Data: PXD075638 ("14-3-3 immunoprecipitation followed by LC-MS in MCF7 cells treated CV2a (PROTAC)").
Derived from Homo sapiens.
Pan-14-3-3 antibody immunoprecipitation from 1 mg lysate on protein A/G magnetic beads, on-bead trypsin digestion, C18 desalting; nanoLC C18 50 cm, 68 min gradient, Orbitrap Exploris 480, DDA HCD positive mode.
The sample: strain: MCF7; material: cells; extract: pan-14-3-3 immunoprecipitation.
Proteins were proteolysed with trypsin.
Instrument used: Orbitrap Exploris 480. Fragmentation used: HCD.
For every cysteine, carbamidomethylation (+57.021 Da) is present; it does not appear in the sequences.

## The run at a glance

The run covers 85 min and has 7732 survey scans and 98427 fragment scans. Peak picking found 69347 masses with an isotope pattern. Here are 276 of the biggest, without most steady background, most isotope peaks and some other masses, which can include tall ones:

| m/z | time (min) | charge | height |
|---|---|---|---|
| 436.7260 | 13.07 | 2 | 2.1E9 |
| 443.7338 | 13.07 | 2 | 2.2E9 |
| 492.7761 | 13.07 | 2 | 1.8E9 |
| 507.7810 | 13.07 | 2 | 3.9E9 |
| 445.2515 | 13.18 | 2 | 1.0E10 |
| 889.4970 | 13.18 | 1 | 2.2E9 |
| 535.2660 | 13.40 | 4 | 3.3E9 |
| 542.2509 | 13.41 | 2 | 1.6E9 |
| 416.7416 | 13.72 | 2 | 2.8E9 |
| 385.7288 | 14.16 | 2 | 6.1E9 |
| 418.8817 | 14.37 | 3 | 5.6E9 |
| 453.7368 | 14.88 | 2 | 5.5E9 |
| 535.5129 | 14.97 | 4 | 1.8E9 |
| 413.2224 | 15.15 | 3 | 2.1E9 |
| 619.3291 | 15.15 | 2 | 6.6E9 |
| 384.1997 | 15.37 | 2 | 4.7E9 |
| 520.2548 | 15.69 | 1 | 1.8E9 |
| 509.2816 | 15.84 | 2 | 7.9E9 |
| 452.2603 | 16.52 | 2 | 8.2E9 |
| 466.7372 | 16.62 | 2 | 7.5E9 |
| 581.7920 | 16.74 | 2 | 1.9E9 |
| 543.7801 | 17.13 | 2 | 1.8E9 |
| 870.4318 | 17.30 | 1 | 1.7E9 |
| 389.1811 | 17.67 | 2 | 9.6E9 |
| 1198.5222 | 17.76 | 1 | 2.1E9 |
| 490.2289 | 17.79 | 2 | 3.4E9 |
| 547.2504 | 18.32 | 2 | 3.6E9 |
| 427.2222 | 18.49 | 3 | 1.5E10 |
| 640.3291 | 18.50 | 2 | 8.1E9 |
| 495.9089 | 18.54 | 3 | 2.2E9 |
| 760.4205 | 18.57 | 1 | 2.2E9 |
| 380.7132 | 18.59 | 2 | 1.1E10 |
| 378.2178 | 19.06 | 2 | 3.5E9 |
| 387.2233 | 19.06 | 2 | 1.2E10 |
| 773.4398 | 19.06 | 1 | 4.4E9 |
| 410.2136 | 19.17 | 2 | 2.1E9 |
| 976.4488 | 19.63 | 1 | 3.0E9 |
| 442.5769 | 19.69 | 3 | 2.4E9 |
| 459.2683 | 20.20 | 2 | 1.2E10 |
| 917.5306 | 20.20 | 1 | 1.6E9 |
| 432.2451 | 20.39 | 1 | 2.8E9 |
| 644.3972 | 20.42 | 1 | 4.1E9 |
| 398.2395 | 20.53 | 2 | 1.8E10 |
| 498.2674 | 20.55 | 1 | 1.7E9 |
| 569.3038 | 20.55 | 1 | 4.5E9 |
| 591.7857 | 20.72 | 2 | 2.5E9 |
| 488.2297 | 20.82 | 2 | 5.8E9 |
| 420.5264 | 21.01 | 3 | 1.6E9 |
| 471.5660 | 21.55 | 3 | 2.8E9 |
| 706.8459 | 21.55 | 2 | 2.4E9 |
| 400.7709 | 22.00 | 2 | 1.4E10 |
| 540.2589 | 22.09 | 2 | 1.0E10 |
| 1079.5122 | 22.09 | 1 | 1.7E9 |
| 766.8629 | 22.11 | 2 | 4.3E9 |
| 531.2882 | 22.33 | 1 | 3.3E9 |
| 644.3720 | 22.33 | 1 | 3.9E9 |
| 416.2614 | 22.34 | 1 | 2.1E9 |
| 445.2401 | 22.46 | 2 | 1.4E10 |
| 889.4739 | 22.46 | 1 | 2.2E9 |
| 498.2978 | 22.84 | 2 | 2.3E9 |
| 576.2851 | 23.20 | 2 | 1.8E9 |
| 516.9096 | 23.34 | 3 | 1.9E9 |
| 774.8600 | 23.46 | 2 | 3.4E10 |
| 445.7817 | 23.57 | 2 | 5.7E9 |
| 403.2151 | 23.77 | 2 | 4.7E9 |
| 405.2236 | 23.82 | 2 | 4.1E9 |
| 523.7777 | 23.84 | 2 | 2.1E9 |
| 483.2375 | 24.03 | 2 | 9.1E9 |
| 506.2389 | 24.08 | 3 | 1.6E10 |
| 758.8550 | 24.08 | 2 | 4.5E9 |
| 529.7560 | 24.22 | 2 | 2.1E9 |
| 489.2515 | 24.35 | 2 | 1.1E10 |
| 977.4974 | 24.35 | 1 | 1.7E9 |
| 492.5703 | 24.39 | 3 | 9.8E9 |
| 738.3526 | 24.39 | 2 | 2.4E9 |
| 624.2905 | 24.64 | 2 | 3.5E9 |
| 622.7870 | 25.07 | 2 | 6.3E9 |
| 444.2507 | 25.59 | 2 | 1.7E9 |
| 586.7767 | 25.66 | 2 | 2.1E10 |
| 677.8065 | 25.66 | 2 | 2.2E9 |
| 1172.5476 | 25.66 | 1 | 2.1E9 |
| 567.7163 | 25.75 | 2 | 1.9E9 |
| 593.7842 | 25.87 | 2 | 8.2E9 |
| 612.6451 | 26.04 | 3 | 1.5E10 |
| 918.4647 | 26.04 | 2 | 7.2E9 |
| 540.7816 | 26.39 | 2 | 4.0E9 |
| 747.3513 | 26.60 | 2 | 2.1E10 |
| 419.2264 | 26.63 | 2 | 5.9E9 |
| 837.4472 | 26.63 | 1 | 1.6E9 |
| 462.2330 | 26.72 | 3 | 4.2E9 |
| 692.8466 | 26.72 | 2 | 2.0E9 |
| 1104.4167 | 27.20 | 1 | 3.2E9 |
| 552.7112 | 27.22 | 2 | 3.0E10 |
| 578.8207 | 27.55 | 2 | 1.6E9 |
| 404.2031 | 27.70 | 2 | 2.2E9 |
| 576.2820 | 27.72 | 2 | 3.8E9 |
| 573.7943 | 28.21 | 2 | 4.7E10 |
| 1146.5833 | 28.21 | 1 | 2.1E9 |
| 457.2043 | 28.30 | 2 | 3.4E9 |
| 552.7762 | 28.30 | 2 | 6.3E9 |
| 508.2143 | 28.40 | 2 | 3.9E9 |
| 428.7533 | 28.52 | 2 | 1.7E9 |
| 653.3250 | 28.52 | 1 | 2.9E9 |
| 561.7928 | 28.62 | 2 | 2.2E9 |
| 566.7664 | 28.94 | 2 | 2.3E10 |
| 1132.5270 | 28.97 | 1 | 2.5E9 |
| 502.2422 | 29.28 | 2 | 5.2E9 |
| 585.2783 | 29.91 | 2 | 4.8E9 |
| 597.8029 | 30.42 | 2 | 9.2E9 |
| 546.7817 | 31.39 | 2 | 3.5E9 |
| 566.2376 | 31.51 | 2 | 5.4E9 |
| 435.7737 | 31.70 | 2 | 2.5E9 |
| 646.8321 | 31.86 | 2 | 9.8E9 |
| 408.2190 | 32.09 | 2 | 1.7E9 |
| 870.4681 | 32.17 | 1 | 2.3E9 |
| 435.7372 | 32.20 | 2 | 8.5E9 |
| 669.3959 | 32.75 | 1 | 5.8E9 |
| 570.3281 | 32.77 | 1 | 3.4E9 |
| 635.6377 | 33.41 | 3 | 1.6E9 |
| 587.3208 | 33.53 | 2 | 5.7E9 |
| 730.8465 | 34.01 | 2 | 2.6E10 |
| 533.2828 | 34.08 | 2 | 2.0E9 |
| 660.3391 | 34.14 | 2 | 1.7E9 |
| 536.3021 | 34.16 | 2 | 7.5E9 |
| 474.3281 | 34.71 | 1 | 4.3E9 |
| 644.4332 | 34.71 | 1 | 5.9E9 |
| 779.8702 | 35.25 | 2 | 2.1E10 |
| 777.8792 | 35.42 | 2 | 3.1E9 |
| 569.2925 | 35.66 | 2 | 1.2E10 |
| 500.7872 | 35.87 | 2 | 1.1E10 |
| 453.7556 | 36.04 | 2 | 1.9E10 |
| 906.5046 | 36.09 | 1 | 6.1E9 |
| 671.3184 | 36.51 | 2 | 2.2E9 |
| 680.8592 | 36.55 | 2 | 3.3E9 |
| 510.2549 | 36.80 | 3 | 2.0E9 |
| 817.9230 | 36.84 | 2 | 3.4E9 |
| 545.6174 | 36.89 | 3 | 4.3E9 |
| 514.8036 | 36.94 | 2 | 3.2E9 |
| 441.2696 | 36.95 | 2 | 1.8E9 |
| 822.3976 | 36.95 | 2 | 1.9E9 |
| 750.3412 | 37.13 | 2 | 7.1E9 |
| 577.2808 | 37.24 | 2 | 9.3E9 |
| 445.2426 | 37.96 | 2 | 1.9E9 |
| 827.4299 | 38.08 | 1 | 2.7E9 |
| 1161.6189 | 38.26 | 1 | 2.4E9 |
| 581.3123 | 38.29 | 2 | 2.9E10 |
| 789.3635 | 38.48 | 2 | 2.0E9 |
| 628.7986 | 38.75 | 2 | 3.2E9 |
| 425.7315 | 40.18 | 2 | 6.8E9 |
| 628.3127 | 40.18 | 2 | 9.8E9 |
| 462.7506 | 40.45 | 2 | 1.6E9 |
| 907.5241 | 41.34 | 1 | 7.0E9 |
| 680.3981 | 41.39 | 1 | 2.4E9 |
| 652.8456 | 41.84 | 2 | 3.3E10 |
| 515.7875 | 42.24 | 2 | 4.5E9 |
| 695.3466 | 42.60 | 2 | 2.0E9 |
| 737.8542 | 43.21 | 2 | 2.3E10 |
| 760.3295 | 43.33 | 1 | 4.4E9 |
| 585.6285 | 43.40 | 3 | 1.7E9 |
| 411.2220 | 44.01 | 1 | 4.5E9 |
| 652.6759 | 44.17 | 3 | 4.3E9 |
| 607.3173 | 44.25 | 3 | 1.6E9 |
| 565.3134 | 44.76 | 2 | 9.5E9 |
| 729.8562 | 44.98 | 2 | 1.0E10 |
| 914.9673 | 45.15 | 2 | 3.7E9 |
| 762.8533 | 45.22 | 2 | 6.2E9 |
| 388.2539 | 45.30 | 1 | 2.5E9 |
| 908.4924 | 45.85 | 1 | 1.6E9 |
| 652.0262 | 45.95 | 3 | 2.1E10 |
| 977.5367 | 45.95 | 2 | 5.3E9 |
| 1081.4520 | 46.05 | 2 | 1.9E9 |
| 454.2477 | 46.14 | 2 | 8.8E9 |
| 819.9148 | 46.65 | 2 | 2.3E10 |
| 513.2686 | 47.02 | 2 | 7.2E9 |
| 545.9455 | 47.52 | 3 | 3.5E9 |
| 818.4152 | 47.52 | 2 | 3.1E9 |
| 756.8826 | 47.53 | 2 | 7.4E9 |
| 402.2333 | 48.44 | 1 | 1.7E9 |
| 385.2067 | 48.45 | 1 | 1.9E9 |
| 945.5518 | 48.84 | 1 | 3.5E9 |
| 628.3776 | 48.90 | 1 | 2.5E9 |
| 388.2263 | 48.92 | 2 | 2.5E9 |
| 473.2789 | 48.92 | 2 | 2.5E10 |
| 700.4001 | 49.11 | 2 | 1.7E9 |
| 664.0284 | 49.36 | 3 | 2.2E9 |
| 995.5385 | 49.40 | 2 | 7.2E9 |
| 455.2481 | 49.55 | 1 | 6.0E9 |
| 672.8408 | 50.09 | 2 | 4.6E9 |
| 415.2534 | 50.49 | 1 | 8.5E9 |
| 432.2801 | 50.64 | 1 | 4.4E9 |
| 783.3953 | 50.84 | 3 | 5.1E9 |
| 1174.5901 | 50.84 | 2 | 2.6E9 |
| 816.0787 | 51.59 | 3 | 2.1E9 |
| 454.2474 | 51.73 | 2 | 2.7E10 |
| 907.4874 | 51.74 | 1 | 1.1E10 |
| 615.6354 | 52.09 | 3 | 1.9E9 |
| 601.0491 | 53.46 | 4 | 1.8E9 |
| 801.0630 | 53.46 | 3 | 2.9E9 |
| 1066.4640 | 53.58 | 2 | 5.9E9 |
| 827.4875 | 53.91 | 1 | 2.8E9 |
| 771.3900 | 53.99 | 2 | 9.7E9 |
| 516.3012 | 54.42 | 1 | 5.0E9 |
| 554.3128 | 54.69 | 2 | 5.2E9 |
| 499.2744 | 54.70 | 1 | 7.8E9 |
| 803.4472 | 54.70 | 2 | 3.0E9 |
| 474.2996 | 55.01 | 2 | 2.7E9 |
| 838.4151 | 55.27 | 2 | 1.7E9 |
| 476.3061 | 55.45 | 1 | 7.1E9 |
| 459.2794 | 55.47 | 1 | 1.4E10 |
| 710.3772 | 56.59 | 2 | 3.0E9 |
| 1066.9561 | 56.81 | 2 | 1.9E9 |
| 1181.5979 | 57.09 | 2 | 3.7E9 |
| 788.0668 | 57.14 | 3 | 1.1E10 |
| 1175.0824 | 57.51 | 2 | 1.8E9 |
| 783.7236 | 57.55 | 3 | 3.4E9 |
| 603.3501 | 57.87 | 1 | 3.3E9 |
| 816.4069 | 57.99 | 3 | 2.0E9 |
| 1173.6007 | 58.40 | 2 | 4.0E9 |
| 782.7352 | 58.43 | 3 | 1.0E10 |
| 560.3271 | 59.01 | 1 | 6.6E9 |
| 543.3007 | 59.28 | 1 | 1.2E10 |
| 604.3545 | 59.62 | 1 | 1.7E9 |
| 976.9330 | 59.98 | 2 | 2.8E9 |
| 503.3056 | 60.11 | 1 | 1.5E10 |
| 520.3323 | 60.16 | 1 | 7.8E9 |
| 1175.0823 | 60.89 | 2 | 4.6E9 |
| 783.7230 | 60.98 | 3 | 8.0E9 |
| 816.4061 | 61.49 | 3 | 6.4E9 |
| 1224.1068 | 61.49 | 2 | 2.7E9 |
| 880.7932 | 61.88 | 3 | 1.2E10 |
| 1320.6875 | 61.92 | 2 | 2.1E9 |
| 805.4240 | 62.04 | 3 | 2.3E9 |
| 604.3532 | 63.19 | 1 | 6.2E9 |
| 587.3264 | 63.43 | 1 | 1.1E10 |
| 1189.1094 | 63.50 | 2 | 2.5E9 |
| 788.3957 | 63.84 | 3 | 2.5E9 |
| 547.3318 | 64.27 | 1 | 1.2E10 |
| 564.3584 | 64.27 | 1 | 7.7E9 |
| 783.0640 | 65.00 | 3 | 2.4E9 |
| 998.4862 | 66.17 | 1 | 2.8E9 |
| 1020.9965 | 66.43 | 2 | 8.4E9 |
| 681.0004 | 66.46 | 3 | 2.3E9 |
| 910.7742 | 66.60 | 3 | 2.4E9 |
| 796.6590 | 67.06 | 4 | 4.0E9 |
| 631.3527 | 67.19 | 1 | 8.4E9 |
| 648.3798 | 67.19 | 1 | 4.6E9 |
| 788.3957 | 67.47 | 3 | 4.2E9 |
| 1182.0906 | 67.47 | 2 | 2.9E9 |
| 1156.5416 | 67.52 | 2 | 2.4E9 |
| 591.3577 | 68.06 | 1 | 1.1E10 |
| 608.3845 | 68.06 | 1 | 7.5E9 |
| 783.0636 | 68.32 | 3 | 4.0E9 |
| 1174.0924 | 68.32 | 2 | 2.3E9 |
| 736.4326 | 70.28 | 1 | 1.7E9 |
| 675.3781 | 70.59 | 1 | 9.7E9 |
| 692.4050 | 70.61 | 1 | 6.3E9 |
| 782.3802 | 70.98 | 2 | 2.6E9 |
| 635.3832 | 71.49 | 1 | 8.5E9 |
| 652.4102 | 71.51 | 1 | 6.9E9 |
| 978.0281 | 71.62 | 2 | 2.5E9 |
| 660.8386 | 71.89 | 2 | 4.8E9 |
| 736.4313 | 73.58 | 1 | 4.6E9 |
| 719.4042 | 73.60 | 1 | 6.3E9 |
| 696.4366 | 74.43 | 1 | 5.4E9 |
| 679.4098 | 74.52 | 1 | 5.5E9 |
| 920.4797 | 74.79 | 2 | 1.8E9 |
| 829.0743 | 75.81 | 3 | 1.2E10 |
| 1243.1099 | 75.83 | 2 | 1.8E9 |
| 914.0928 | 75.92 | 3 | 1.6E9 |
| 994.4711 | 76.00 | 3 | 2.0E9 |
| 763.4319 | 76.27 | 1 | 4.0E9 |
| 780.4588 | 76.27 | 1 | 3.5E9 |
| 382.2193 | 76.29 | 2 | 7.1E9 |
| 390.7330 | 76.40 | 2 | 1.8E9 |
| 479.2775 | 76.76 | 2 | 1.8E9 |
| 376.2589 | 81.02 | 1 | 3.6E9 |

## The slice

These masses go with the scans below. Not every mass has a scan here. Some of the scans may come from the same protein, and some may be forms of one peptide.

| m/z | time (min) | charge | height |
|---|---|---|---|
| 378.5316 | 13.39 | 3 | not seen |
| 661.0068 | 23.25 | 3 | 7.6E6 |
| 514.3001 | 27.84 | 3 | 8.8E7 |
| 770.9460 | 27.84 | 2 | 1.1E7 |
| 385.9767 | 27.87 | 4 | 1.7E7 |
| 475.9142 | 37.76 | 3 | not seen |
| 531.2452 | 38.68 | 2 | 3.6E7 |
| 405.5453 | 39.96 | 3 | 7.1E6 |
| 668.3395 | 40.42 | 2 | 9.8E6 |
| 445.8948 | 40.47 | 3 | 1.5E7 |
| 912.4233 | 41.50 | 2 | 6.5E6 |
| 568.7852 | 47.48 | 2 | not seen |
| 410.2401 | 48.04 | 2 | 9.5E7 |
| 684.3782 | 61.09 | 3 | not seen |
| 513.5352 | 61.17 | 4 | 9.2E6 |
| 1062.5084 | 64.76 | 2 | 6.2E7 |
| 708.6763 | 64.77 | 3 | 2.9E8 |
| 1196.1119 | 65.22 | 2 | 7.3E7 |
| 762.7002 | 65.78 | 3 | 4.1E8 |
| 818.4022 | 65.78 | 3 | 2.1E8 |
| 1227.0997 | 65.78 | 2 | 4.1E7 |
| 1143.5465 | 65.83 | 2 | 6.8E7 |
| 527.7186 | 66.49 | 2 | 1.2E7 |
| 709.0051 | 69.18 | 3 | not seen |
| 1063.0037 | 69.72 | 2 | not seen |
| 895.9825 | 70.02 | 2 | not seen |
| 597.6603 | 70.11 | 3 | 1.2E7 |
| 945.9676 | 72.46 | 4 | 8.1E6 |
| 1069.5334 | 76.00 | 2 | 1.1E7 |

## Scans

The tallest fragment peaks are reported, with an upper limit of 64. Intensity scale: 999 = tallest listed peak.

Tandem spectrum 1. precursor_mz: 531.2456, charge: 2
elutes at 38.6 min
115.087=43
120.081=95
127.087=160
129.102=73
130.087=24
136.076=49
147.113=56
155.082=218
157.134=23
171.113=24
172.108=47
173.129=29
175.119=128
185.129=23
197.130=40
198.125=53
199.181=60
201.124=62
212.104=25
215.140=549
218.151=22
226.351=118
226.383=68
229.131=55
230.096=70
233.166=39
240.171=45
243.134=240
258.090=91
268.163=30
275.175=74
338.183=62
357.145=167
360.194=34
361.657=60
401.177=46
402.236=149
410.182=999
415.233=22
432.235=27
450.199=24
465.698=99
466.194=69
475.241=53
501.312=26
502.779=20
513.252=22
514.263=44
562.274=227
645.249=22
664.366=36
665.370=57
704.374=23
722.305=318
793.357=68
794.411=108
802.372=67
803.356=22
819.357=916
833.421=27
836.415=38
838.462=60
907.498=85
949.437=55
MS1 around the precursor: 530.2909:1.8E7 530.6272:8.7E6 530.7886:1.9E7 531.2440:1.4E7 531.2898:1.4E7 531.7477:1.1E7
Candidate: LEPCSHYR (0.99)
Peak assignments:
175.119 → y1
338.183 → y2
475.241 → y3
562.274 → y4
722.305 → y5
361.657 → y5(2+)
819.357 → y6
410.182 → y6(2+)
243.134 → b2
401.177 → y6-H2O(2+)
465.698 → y7-H2O(2+)
466.194 → y7-NH3(2+)
215.140 → a2
230.096 → internal-PC-CO
258.090 → internal-PC
645.249 → internal-PCSHY
136.076 → Y immonium

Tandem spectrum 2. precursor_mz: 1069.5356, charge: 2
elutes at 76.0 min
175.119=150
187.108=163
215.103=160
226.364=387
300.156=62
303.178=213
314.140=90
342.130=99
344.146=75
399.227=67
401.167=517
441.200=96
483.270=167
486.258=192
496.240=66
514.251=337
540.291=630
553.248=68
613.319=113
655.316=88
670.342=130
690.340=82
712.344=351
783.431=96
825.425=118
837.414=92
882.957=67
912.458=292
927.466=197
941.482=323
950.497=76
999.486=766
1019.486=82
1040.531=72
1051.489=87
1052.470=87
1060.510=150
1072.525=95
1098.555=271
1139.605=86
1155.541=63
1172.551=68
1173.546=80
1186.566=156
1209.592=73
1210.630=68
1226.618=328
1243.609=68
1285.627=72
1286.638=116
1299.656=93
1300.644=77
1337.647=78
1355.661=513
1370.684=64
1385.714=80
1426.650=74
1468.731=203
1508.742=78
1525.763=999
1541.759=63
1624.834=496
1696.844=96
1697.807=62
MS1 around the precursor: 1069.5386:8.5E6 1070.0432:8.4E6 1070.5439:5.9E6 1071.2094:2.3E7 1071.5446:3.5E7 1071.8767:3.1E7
Candidate: DVEGIVGLEQVSSLGDGPPGGR (0.99)
Peak assignments:
175.119 → y1
483.270 → y5
540.291 → y6
655.316 → y7
712.344 → y8
825.425 → y9
999.486 → y11
1098.555 → y12
1355.661 → y14
1468.731 → y15
1525.763 → y16
1624.834 → y17
215.103 → b2
344.146 → b3
401.167 → b4
514.251 → b5
613.319 → b6
670.342 → b7
783.431 → b8
1040.531 → b10
1139.605 → b11
1226.618 → b12
1337.647 → y14-H2O
1508.742 → y16-NH3
496.240 → b5-H2O
1209.592 → b12-NH3
187.108 → a2
486.258 → a5
300.156 → internal-EGI
399.227 → internal-VEGI

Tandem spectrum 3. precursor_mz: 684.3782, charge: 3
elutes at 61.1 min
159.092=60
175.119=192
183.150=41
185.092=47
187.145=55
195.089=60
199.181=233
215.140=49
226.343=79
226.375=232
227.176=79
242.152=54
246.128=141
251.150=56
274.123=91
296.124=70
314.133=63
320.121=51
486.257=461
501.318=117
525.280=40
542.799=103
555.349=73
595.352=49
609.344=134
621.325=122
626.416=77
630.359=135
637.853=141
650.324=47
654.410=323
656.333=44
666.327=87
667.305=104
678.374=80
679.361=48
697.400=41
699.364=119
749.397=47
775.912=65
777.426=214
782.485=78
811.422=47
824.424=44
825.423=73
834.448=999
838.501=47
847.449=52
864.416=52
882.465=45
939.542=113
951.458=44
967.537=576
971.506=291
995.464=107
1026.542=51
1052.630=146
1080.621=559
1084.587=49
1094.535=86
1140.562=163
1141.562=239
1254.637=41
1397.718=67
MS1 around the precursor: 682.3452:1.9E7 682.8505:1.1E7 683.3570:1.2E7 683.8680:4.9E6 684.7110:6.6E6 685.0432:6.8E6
Candidate: RLVWVPSELHGFEAAALR (0.99)
Peak assignments:
175.119 → y1
501.318 → y5
630.359 → y6
777.426 → y7
834.448 → y8
971.506 → y9
486.257 → y9(2+)
1084.587 → y10
542.799 → y10(2+)
1397.718 → y13
699.364 → y13(2+)
654.410 → b5
838.501 → b7
967.537 → b8
1080.621 → b9
609.344 → b10(2+)
637.853 → b11(2+)
775.912 → b13(2+)
811.422 → b14(2+)
882.465 → b16(2+)
626.416 → a5
939.542 → a8
1052.630 → a9
678.374 → prec-H2O(3+)
185.092 → internal-PS
195.089 → internal-HG
251.150 → internal-LH
296.124 → internal-PSE-H2O
314.133 → internal-PSE
159.092 → W immonium

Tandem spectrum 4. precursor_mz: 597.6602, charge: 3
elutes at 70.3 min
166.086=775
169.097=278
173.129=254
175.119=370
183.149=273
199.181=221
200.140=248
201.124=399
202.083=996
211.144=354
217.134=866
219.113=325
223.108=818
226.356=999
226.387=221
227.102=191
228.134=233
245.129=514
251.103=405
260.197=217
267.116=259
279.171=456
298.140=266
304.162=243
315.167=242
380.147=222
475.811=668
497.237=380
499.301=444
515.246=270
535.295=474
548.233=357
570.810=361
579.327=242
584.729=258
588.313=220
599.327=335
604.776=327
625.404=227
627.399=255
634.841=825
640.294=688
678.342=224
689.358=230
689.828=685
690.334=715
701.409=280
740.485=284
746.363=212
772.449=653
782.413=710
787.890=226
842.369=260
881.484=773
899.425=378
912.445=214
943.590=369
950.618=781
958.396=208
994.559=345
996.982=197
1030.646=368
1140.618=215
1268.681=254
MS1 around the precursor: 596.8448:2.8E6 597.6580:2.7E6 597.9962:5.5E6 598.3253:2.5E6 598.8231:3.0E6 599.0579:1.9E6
Candidate: APPRPGPVPEAAQPFLF (0.85)
Peak assignments:
166.086 → y1
279.171 → y2
169.097 → b2
772.449 → b8
535.295 → b11(2+)
1140.618 → b12
570.810 → b12(2+)
1268.681 → b13
634.841 → b13(2+)

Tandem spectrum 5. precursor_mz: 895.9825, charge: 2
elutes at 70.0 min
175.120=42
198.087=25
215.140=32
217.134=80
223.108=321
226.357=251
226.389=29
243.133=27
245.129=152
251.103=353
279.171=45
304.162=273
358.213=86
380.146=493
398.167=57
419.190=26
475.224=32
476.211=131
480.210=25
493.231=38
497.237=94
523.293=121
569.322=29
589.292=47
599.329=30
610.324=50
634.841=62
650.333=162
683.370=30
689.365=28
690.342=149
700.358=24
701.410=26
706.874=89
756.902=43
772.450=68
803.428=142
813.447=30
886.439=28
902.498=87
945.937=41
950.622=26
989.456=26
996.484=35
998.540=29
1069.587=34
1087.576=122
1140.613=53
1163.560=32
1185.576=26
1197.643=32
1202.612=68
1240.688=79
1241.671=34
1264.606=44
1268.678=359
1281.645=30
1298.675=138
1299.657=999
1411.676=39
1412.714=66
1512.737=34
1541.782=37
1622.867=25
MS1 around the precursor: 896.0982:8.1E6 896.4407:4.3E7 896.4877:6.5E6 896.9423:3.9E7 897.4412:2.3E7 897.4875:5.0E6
The same neutral mass as scan 4, at another charge and at about the same time. Recurring here: scan 4's b8, b12, b13, b13(2+) and y2.
Candidate: APPRPGPVPEAAQPFLF (0.99)
Peak assignments:
279.171 → y2
523.293 → y4
1622.867 → y15
772.450 → b8
998.540 → b10
1069.587 → b11
1140.613 → b12
1268.678 → b13
634.841 → b13(2+)
683.370 → b14(2+)
756.902 → b15(2+)
813.447 → b16(2+)
1197.643 → y11-H2O
803.428 → y15-NH3(2+)
1240.688 → a13

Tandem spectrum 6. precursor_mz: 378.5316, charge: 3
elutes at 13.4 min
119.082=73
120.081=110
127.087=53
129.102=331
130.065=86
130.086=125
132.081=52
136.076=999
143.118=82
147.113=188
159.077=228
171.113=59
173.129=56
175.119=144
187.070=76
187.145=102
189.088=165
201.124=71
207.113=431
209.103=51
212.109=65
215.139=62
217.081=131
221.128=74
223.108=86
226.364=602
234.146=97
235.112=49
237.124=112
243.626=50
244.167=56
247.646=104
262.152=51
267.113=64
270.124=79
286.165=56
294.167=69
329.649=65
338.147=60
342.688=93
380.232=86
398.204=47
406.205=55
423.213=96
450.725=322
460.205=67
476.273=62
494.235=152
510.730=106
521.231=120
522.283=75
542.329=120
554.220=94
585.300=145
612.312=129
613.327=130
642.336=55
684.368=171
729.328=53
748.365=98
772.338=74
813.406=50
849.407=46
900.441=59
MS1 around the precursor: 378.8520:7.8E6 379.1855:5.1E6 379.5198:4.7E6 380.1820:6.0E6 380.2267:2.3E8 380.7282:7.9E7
Candidate: unidentified

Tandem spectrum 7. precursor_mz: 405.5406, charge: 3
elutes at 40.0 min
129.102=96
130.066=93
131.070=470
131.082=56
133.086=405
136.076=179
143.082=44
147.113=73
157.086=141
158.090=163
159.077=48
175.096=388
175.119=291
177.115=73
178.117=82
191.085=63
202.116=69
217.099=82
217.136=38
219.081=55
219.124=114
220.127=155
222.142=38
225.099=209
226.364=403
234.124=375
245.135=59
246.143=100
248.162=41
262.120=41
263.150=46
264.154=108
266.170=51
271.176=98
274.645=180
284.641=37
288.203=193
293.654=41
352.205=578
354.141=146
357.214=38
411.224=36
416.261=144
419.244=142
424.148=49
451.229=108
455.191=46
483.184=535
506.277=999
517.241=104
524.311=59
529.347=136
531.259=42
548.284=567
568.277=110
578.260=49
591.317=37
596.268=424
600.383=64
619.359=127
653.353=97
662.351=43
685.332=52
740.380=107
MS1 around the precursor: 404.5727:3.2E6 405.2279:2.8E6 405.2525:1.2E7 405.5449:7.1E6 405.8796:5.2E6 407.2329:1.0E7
Candidate: SHEEIISMLR (0.90)
Peak assignments:
175.119 → y1
288.203 → y2
419.244 → y3
506.277 → y4
619.359 → y5
225.099 → b2
354.141 → b3
483.184 → b4
596.268 → b5
158.090 → y1-NH3
271.176 → y2-NH3
578.260 → b5-H2O
455.191 → a4
568.277 → a5

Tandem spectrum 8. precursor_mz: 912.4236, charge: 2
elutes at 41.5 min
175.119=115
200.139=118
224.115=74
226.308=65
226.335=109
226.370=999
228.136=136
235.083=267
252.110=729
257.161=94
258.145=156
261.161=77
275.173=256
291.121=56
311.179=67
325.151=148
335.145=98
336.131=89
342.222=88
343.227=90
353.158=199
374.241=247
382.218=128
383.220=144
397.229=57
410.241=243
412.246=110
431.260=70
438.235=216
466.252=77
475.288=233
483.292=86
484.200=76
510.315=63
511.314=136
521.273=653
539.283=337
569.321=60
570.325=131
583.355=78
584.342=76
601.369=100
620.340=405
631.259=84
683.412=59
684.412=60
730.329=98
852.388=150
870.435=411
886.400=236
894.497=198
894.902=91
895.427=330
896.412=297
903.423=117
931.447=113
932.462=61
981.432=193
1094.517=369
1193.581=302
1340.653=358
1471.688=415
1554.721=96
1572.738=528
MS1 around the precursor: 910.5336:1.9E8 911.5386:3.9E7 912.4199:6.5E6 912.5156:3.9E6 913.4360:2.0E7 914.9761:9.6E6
Candidate: NHTMFVLEQEEYQR (0.99)
Peak assignments:
175.119 → y1
852.388 → y6
981.432 → y7
1094.517 → y8
1193.581 → y9
1340.653 → y10
1471.688 → y11
1572.738 → y12
252.110 → b2
353.158 → b3
484.200 → b4
631.259 → b5
730.329 → b6
1554.721 → y12-H2O
235.083 → b2-NH3
335.145 → b3-H2O
336.131 → b3-NH3
224.115 → a2
903.423 → prec-H2O(2+)

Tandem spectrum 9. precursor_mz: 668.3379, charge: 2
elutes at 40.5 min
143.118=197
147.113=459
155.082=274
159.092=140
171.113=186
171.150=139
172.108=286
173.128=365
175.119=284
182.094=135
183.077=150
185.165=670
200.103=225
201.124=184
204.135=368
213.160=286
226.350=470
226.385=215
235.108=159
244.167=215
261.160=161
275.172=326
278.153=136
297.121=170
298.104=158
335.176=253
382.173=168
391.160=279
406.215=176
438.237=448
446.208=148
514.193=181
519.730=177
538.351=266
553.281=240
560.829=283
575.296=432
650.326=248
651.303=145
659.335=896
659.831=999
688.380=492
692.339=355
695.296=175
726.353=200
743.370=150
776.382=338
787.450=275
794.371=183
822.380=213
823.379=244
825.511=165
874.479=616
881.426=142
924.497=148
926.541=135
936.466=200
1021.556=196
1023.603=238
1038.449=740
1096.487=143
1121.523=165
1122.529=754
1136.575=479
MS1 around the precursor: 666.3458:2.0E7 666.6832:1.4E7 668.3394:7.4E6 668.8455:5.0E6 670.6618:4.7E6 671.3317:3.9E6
Candidate: QADFSVLHYAGK (0.99)
Peak assignments:
147.113 → y1
204.135 → y2
275.172 → y3
438.237 → y4
575.296 → y5
688.380 → y6
787.450 → y7
874.479 → y8
1021.556 → y9
1136.575 → y10
200.103 → b2
182.094 → b2-H2O
183.077 → b2-NH3
297.121 → b3-H2O
298.104 → b3-NH3
743.370 → b7-H2O
881.426 → b8-NH3
172.108 → a2
659.335 → prec-H2O(2+)
659.831 → prec-NH3(2+)
185.165 → internal-VL-CO
213.160 → internal-VL
235.108 → internal-FS

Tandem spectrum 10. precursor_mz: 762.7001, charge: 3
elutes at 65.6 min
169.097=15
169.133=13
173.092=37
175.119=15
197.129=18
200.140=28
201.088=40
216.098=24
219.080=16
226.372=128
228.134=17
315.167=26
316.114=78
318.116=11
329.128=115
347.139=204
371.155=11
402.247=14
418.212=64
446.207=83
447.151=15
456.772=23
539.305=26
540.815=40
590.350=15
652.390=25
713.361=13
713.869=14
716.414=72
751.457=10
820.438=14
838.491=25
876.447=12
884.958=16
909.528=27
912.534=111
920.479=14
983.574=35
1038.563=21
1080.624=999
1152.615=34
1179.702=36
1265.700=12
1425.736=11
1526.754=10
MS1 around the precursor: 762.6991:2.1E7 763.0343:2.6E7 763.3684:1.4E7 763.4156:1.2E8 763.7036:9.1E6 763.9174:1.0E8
Candidate: AEDMAELTCLNEASVLHNLR (0.99)
Peak assignments:
175.119 → y1
402.247 → y3
539.305 → y4
652.390 → y5
751.457 → y6
838.491 → y7
909.528 → y8
1038.563 → y9
1152.615 → y10
1265.700 → y11
1425.736 → y12
713.361 → y12(2+)
1526.754 → y13
820.438 → y14(2+)
884.958 → y15(2+)
920.479 → y16(2+)
201.088 → b2
316.114 → b3
447.151 → b4
876.447 → y15-NH3(2+)
173.092 → a2
713.869 → y12(2+) isotope

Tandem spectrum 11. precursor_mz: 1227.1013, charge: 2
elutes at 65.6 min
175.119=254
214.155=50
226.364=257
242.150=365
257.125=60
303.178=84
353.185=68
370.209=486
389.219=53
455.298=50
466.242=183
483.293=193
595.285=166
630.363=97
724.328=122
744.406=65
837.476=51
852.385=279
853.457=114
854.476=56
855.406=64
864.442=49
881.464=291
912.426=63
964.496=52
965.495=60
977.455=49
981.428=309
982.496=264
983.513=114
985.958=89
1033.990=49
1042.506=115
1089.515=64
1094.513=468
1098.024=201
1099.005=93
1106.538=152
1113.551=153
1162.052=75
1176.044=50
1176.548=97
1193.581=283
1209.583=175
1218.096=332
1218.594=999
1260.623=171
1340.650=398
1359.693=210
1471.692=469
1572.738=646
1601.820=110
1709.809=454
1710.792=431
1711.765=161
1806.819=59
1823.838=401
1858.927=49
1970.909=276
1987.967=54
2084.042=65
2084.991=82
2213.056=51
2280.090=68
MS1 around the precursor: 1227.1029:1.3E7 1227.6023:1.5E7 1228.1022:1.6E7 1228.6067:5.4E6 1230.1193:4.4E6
Relative to scan 8, this peptide measures about 629.36 Da heavier. The peaks in common include scan 8's y1, y6, y7, y8, y9, y10, y11 and y12. Shifted by that mass: that scan's b2 to 881.464 (b7 here), b4 to 1113.551 (b9 here), b5 to 1260.623 (b10 here), b6 to 1359.693 (b11 here).
Candidate: LQQLFNHTMFVLEQEEYQR (0.99)
Peak assignments:
175.119 → y1
303.178 → y2
466.242 → y3
595.285 → y4
724.328 → y5
852.385 → y6
981.428 → y7
1094.513 → y8
1193.581 → y9
1340.650 → y10
1471.692 → y11
1572.738 → y12
1709.809 → y13
855.406 → y13(2+)
1823.838 → y14
912.426 → y14(2+)
1970.909 → y15
985.958 → y15(2+)
1042.506 → y16(2+)
1106.538 → y17(2+)
242.150 → b2
370.209 → b3
483.293 → b4
630.363 → b5
744.406 → b6
881.464 → b7
1113.551 → b9
1260.623 → b10
1359.693 → b11
1601.820 → b13
1858.927 → b15
1987.967 → b16
1176.548 → y9-NH3
1806.819 → y14-NH3
1033.990 → y16-NH3(2+)
1098.024 → y17-NH3(2+)
1162.052 → y18-NH3(2+)
353.185 → b3-NH3
864.442 → b7-NH3
964.496 → b8-H2O
214.155 → a2
455.298 → a4
1218.096 → prec-H2O(2+)
1218.594 → prec-NH3(2+)
257.125 → internal-QQ
389.219 → internal-QLF
965.495 → b8-H2O isotope

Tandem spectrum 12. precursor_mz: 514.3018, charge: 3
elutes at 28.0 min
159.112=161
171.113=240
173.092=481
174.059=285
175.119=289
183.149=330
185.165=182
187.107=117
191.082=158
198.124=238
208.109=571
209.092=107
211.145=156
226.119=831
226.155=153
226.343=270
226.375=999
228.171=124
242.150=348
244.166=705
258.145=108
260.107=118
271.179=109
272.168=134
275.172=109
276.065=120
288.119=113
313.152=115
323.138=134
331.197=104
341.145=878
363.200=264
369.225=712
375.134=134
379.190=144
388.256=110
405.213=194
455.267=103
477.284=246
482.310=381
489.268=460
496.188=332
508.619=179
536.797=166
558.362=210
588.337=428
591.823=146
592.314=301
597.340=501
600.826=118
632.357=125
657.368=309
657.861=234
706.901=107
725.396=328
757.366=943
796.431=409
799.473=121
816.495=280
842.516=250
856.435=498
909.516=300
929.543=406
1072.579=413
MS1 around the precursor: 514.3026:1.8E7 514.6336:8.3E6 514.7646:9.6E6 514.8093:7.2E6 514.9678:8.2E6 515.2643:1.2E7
Candidate: KVIQYLAHVASSPK (0.99)
Peak assignments:
244.166 → y2
331.197 → y3
489.268 → y5
588.337 → y6
725.396 → y7
363.200 → y7(2+)
796.431 → y8
909.516 → y9
455.267 → y9(2+)
1072.579 → y10
536.797 → y10(2+)
600.826 → y11(2+)
657.368 → y12(2+)
706.901 → y13(2+)
228.171 → b2
816.495 → b7
477.284 → b8(2+)
591.823 → y11-H2O(2+)
592.314 → y11-NH3(2+)
211.145 → b2-NH3
226.155 → b4-H2O(2+)
799.473 → b7-NH3
597.340 → b11-NH3(2+)
508.619 → prec-NH3(3+)
258.145 → internal-VAS
405.213 → internal-IQY
Probable co-eluting peptide: TAVCDIPPR, charge 2, m/z 514.76; its peaks: b2 173.092, y1 175.119, y3 369.225, y4 482.310, y6 757.366, y7 856.435

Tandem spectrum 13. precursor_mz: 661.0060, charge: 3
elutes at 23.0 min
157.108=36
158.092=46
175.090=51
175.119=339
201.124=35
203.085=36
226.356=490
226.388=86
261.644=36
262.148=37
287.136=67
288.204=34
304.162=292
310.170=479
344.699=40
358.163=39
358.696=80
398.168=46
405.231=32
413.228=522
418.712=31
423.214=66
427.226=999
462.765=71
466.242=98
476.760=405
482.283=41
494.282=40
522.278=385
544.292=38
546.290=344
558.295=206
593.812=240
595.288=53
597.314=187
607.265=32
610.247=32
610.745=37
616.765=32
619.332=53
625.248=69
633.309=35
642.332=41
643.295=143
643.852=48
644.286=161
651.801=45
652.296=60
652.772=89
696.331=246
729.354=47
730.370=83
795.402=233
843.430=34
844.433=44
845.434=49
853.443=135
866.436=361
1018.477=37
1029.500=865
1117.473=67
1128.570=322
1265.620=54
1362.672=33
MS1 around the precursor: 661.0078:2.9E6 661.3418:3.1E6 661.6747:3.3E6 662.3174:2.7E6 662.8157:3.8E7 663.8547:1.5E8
Candidate: RHEVPPHVYAVTEGAYR (0.99)
Peak assignments:
175.119 → y1
466.242 → y4
595.288 → y5
696.331 → y6
795.402 → y7
866.436 → y8
1029.500 → y9
1128.570 → y10
1265.620 → y11
1362.672 → y12
730.370 → y13(2+)
844.433 → y15(2+)
423.214 → b3
522.278 → b4
261.644 → b4(2+)
619.332 → b5
310.170 → b5(2+)
358.696 → b6(2+)
853.443 → b7
427.226 → b7(2+)
476.760 → b8(2+)
558.295 → b9(2+)
593.812 → b10(2+)
157.108 → y1-H2O
158.092 → y1-NH3
418.712 → b7-NH3(2+)
494.282 → a4
201.124 → internal-VT

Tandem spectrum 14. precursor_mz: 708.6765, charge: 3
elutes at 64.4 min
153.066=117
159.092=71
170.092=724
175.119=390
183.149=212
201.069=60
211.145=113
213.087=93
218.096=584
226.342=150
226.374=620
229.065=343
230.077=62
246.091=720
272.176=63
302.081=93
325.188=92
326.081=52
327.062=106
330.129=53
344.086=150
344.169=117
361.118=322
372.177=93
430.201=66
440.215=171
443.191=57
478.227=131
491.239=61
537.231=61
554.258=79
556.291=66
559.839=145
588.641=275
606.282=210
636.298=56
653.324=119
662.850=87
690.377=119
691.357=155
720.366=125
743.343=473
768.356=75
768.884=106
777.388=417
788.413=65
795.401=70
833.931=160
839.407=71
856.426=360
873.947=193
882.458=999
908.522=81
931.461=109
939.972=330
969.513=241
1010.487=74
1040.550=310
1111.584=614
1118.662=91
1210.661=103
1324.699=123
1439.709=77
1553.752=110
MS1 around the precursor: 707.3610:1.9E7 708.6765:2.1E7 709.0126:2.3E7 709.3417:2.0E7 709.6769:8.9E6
Candidate: NMDPLNDNVAALLHQSTDR (0.99)
Peak assignments:
175.119 → y1
478.227 → y4
606.282 → y5
743.343 → y6
372.177 → y6(2+)
856.426 → y7
969.513 → y8
1040.550 → y9
1111.584 → y10
556.291 → y10(2+)
1210.661 → y11
1324.699 → y12
662.850 → y12(2+)
1439.709 → y13
720.366 → y13(2+)
1553.752 → y14
777.388 → y14(2+)
833.931 → y15(2+)
882.458 → y16(2+)
588.641 → y16(3+)
939.972 → y17(2+)
246.091 → b2
361.118 → b3
839.407 → y7-NH3
768.884 → y14-NH3(2+)
873.947 → y16-NH3(2+)
931.461 → y17-NH3(2+)
229.065 → b2-NH3
344.086 → b3-NH3
218.096 → a2
183.149 → internal-PL-CO
211.145 → internal-PL
213.087 → internal-DP
230.077 → internal-ND
325.188 → internal-PLN
440.215 → internal-DPLN
443.191 → internal-NDNV
554.258 → internal-PLNDN
653.324 → internal-PLNDNV

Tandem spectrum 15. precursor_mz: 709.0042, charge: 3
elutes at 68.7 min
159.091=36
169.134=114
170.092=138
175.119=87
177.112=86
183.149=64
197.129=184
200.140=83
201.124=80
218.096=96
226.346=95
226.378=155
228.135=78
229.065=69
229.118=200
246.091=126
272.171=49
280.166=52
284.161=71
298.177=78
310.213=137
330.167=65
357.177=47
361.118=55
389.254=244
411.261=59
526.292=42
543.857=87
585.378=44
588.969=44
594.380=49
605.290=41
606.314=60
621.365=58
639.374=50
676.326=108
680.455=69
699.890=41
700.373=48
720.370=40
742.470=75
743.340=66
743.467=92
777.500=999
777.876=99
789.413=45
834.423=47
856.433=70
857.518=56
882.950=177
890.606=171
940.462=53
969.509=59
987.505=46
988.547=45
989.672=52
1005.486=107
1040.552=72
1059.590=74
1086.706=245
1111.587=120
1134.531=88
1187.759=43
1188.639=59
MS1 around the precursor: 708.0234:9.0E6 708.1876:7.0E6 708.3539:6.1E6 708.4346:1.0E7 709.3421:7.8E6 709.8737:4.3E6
Relative to scan 14, this peptide measures about 0.98 Da heavier. The peaks in common include that scan's b3, y1, y6, y7, y8, y9, y10 and y13(2+). Shifted by that mass, divided by the ion's charge: scan 14's y14(2+) to 777.876, y15(2+) to 834.423, y16(2+) to 882.950, y16(3+) to 588.969, y17(2+) to 940.462.
Candidate: NMDPLN[Deamidated]DNVAALLHQSTDR (0.60); NMDPLNDN[Deamidated]VAALLHQSTDR (0.35)
The peaks do not settle the modification site.
Peak assignments (first sequence):
175.119 → y1
743.340 → y6
856.433 → y7
969.509 → y8
1040.552 → y9
1111.587 → y10
720.370 → y13(2+)
777.876 → y14(2+)
834.423 → y15(2+)
882.950 → y16(2+)
588.969 → y16(3+)
940.462 → y17(2+)
246.091 → b2
361.118 → b3
229.065 → b2-NH3
218.096 → a2

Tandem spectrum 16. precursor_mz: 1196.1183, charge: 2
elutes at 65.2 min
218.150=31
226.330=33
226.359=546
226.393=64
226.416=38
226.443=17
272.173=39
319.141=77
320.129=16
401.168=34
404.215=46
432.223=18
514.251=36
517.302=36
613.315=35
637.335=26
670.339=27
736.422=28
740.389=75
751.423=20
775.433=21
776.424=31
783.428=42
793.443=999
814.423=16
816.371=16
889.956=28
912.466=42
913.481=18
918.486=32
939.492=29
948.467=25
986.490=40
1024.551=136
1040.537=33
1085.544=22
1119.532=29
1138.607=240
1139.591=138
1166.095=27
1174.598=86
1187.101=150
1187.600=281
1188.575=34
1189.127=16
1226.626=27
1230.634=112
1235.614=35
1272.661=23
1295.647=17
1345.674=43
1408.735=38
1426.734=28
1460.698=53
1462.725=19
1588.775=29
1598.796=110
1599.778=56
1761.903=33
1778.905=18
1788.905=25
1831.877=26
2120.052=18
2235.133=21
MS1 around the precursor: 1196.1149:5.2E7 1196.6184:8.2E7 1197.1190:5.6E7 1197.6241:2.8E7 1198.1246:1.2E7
Against scan 2, the neutral mass is about 253.17 Da heavier. Shared peaks include that scan's b4, b5, b6, b7, b8, b10, b11 and b12. Shifted by that mass: scan 2's y5 to 736.422 (y7 here), y6 to 793.443 (y8 here), y16 to 1778.905 (y18 here).
Candidate: DVEGIVGLEQVSSLGDGPPGGRPR (0.99)
Peak assignments:
272.173 → y2
736.422 → y7
793.443 → y8
740.389 → y15(2+)
1778.905 → y18
889.956 → y18(2+)
939.492 → y19(2+)
1024.551 → y21(2+)
1138.607 → y23(2+)
401.168 → b4
514.251 → b5
613.315 → b6
670.339 → b7
783.428 → b8
912.466 → b9
1040.537 → b10
1139.591 → b11
1226.626 → b12
1426.734 → b14
1598.796 → b16
2120.052 → b22
776.424 → y8-NH3
948.467 → y10-NH3
1235.614 → y13-NH3
1462.725 → y15-NH3
1761.903 → y18-NH3
1295.647 → b13-H2O
1408.735 → b14-H2O
1831.877 → b19-H2O
1187.101 → prec-H2O(2+)
1187.600 → prec-NH3(2+)

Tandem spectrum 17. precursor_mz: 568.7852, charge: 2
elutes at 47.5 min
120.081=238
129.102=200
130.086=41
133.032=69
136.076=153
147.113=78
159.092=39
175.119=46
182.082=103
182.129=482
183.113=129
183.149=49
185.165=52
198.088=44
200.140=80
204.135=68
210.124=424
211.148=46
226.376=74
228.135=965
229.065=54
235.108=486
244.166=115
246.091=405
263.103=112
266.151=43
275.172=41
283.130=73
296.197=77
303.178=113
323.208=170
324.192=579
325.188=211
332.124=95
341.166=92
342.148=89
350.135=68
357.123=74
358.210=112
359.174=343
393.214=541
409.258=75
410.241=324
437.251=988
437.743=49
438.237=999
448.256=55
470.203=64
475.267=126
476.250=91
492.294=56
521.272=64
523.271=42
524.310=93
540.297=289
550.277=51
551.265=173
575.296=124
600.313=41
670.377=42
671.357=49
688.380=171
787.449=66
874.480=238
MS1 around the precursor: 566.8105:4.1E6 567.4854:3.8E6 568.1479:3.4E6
Compared with scan 9, the neutral mass is about 199.11 Da lighter. Recurring here: that scan's y1, y2, y3, y4, y5, y6, y7 and y8.
Candidate: DFSVLHYAGK (0.90)
Peak assignments:
147.113 → y1
204.135 → y2
275.172 → y3
438.237 → y4
575.296 → y5
688.380 → y6
787.449 → y7
874.480 → y8
437.743 → y8(2+)
263.103 → b2
350.135 → b3
129.102 → y1-H2O
130.086 → y1-NH3
671.357 → y6-NH3
332.124 → b3-H2O
235.108 → a2
437.251 → internal-SVLH
120.081 → F immonium
136.076 → Y immonium

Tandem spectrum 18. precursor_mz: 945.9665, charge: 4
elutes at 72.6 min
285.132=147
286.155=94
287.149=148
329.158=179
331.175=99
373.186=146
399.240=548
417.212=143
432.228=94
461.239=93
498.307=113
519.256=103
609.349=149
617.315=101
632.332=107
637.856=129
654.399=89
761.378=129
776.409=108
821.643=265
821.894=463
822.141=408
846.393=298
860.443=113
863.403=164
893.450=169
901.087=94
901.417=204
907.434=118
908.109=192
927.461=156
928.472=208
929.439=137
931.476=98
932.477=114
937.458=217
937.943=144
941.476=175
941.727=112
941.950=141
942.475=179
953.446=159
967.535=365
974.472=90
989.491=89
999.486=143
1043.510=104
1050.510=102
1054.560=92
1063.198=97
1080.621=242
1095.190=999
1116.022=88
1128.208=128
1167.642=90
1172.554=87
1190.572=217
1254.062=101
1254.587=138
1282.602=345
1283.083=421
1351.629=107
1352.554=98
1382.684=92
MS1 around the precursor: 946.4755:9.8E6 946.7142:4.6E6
Against scan 3, this peptide measures about 1729.72 Da heavier. The peaks in common include scan 3's b5, b8, b9, b10(2+) and b11(2+).
Candidate: RLVWVPSELHGFEAAALRDEGEEEAEVELAESGR (0.90)
Peak assignments:
519.256 → y5
632.332 → y6
761.378 → y7
860.443 → y8
989.491 → y9
1116.022 → y21(2+)
1254.062 → y23(2+)
1282.602 → y24(2+)
901.087 → y25(3+)
654.399 → b5
967.535 → b8
1080.621 → b9
609.349 → b10(2+)
637.856 → b11(2+)
931.476 → b25(3+)
974.472 → b26(3+)
1050.510 → b28(3+)
1043.510 → y10-NH3
1172.554 → y11-NH3
941.476 → prec-H2O(4+)
941.727 → prec-NH3(4+)
399.240 → internal-LVW
498.307 → internal-LVWV
901.417 → y25(3+) isotope

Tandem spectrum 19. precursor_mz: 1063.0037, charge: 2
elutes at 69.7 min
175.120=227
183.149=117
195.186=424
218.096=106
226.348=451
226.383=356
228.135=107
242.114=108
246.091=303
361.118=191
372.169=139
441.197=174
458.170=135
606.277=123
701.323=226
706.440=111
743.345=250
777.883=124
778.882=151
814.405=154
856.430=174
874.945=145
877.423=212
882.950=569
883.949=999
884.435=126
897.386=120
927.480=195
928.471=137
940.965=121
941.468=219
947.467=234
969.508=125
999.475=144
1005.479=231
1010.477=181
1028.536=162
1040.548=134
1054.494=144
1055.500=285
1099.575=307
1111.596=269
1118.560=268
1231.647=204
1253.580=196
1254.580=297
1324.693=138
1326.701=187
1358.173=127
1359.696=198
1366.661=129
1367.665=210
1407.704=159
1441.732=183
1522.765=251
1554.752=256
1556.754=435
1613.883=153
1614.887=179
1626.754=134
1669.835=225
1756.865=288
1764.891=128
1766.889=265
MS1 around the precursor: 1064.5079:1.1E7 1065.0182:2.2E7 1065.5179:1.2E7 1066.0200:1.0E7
Against scan 14, the neutral mass is about 0.99 Da heavier. Recurring here: scan 14's y1, y5, y6, y7, y8, y9, y10 and y12. Shifted by that mass, divided by the ion's charge: scan 14's y14 to 1554.752, y14(2+) to 777.883, y16(2+) to 882.950.
Candidate: NMDPLN[Deamidated]DNVAALLHQSTDR (0.90)
Peak assignments:
175.120 → y1
606.277 → y5
743.345 → y6
856.430 → y7
969.508 → y8
1040.548 → y9
1111.596 → y10
1324.693 → y12
1554.752 → y14
777.883 → y14(2+)
1764.891 → y16
882.950 → y16(2+)
246.091 → b2
361.118 → b3
458.170 → b4
218.096 → a2
1054.494 → prec-NH3(2+)
441.197 → internal-DPLN[Deamidated]

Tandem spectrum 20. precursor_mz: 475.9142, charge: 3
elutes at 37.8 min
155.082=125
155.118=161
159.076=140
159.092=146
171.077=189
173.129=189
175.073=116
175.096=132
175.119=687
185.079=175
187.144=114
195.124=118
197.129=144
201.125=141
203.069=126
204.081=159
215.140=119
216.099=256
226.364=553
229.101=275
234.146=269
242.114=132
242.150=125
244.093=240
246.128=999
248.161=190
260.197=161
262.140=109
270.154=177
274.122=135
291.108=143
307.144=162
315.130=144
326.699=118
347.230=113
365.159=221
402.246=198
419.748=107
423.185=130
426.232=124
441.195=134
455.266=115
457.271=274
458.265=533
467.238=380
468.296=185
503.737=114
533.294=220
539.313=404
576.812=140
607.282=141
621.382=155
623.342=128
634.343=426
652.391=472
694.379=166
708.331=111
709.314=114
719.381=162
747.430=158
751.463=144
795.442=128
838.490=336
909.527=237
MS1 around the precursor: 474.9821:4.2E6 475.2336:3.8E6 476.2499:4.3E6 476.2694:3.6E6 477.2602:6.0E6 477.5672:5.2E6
Relative to scan 10, the neutral mass is about 860.36 Da lighter. The peaks in common include scan 10's y1, y3, y4, y5, y6, y7 and y8.
Candidate: CLNEASVLHNLR (0.99)
Peak assignments:
175.119 → y1
402.246 → y3
539.313 → y4
270.154 → y4(2+)
652.391 → y5
326.699 → y5(2+)
751.463 → y6
838.490 → y7
419.748 → y7(2+)
909.527 → y8
455.266 → y8(2+)
576.812 → y10(2+)
274.122 → b2
503.737 → b9-H2O(2+)
246.128 → a2
315.130 → internal-NEA

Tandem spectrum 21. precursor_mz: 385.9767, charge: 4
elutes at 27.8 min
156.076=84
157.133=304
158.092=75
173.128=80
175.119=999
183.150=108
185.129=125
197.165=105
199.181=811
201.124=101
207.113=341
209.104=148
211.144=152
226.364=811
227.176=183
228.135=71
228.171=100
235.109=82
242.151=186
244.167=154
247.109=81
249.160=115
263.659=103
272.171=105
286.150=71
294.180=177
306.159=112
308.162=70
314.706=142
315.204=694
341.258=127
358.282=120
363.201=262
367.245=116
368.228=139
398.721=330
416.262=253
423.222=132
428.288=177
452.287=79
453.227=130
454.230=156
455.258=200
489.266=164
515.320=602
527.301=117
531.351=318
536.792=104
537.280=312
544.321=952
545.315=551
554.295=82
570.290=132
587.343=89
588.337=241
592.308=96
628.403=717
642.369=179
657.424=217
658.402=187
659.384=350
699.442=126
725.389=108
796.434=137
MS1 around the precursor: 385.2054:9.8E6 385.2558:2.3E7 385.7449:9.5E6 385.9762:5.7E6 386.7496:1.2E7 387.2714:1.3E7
Same neutral mass as scan 12, at another charge and at about the same time. Recurring here: scan 12's y2, y5, y6, y7, y7(2+), y8, y9(2+) and y10(2+).
Candidate: KVIQYLAHVASSPK (0.99)
Peak assignments:
244.167 → y2
489.266 → y5
588.337 → y6
725.389 → y7
363.201 → y7(2+)
796.434 → y8
398.721 → y8(2+)
455.258 → y9(2+)
536.792 → y10(2+)
228.171 → b2
341.258 → b3
592.308 → y11-NH3(2+)
211.144 → b2-NH3
452.287 → b4-NH3
Probable co-eluting peptide: AALSLPAK, charge 2, m/z 385.74; its peaks: y3 315.204, y4 428.288, y5 515.320, y6 628.403, y7 699.442

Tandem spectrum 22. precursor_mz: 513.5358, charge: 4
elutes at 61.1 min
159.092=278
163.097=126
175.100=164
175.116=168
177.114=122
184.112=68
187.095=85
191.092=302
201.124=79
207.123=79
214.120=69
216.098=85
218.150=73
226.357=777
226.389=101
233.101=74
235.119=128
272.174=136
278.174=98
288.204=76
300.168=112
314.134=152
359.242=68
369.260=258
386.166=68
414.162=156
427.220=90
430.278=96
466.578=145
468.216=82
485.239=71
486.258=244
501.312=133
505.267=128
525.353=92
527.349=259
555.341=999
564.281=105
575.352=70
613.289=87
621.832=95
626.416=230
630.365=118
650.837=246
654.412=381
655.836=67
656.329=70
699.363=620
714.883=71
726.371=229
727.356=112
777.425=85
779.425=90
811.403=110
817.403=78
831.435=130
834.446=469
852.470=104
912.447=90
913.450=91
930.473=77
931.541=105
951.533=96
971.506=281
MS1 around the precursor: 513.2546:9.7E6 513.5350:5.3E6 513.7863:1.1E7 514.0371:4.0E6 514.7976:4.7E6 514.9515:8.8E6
Same neutral mass as scan 3, in a different charge state and at about the same time. The peaks in common include scan 3's b5, y1, y5, y7, y8, y9, y9(2+) and y13(2+).
Candidate: RLVWVPSELHGFEAAALR (0.99)
Peak assignments:
175.116 → y1
288.204 → y2
359.242 → y3
430.278 → y4
501.312 → y5
777.425 → y7
834.446 → y8
971.506 → y9
486.258 → y9(2+)
650.837 → y12(2+)
699.363 → y13(2+)
466.578 → y13(3+)
369.260 → b3
555.341 → b4
278.174 → b4(2+)
654.412 → b5
527.349 → a4
626.416 → a5
214.120 → internal-AAA
314.134 → internal-PSE
427.220 → internal-PSEL
564.281 → internal-PSELH
159.092 → W immonium

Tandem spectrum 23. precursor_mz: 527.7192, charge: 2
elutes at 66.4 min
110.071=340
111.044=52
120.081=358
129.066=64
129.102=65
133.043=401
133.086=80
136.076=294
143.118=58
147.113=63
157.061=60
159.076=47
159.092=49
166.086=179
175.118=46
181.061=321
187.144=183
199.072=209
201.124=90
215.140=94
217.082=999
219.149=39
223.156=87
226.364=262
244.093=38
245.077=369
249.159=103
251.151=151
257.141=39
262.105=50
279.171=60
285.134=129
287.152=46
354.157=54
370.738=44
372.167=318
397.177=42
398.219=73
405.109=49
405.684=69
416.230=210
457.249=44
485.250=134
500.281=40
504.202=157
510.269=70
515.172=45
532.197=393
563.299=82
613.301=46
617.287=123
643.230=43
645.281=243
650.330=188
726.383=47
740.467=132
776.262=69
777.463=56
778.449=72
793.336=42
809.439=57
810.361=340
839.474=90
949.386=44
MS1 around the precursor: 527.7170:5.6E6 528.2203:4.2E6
Candidate: DECSFHIF (0.99)
Peak assignments:
166.086 → y1
279.171 → y2
416.230 → y3
563.299 → y4
650.330 → y5
810.361 → y6
405.684 → y6(2+)
245.077 → b2
405.109 → b3
776.262 → b6
398.219 → y3-H2O
217.082 → a2
354.157 → internal-SFH-H2O
372.167 → internal-SFH
485.250 → internal-SFHI
532.197 → internal-CSFH
110.071 → H immonium
120.081 → F immonium
133.043 → C(cam) immonium

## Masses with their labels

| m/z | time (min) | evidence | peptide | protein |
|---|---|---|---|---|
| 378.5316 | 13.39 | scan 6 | unknown | - |
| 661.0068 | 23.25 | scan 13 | RHEVPPHVYAVTEGAYR | MYH14 |
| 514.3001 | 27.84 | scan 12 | KVIQYLAHVASSPK | MYH14 |
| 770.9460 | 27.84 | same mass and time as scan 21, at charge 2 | KVIQYLAHVASSPK | MYH14 |
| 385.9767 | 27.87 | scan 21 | KVIQYLAHVASSPK | MYH14 |
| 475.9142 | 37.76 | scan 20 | CLNEASVLHNLR | MYH14 (or a close relative) |
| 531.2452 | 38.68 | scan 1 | LEPCSHYR | MYH14 |
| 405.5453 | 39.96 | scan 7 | SHEEIISMLR | MYH14 |
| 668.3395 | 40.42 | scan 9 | QADFSVLHYAGK | MYH14 |
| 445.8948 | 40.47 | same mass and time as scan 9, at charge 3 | QADFSVLHYAGK | MYH14 |
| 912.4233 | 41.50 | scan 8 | NHTMFVLEQEEYQR | MYH14 |
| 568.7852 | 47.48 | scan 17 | DFSVLHYAGK | MYH14 |
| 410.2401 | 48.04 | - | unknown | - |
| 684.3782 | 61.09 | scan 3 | RLVWVPSELHGFEAAALR | MYH14 |
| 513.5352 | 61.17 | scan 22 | RLVWVPSELHGFEAAALR | MYH14 |
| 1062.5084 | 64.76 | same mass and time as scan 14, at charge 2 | NMDPLNDNVAALLHQSTDR | MYH14 |
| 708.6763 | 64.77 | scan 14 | NMDPLNDNVAALLHQSTDR | MYH14 |
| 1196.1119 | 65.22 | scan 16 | DVEGIVGLEQVSSLGDGPPGGRPR | MYH14 |
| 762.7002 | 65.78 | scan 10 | AEDMAELTCLNEASVLHNLR | MYH14 |
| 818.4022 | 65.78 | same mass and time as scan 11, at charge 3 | LQQLFNHTMFVLEQEEYQR | MYH14 |
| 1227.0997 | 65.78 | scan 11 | LQQLFNHTMFVLEQEEYQR | MYH14 |
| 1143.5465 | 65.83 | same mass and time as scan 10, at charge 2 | AEDMAELTCLNEASVLHNLR | MYH14 |
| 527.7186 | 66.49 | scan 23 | DECSFHIF | MYH14 |
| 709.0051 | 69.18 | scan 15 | NMDPLN[Deamidated]DNVAALLHQSTDR (site uncertain) | MYH14 |
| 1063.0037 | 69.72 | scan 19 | NMDPLN[Deamidated]DNVAALLHQSTDR | MYH14 |
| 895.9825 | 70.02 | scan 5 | APPRPGPVPEAAQPFLF | MYH14 |
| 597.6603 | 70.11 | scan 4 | APPRPGPVPEAAQPFLF | MYH14 |
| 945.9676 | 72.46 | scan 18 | RLVWVPSELHGFEAAALRDEGEEEAEVELAESGR | MYH14 |
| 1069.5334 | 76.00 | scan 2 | DVEGIVGLEQVSSLGDGPPGGR | MYH14 |

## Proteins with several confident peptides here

- Scans 1, 2, 3, 4, 5, 7, 8, 9, 10, 11, 12, 13, 14, 15, 16, 17, 18, 19, 20, 21, 22 and 23: 17 peptides of Myosin-14 (MYH14, Q7Z406). These scans cover residues 13-29, 54-87, 107-126, 167-183, 210-223, 297-304, 321-328, 358-367, 502-520, 591-602, 614-632 and 640-663 of its 1995 residues. 1 of the peptides could also come from a close relative.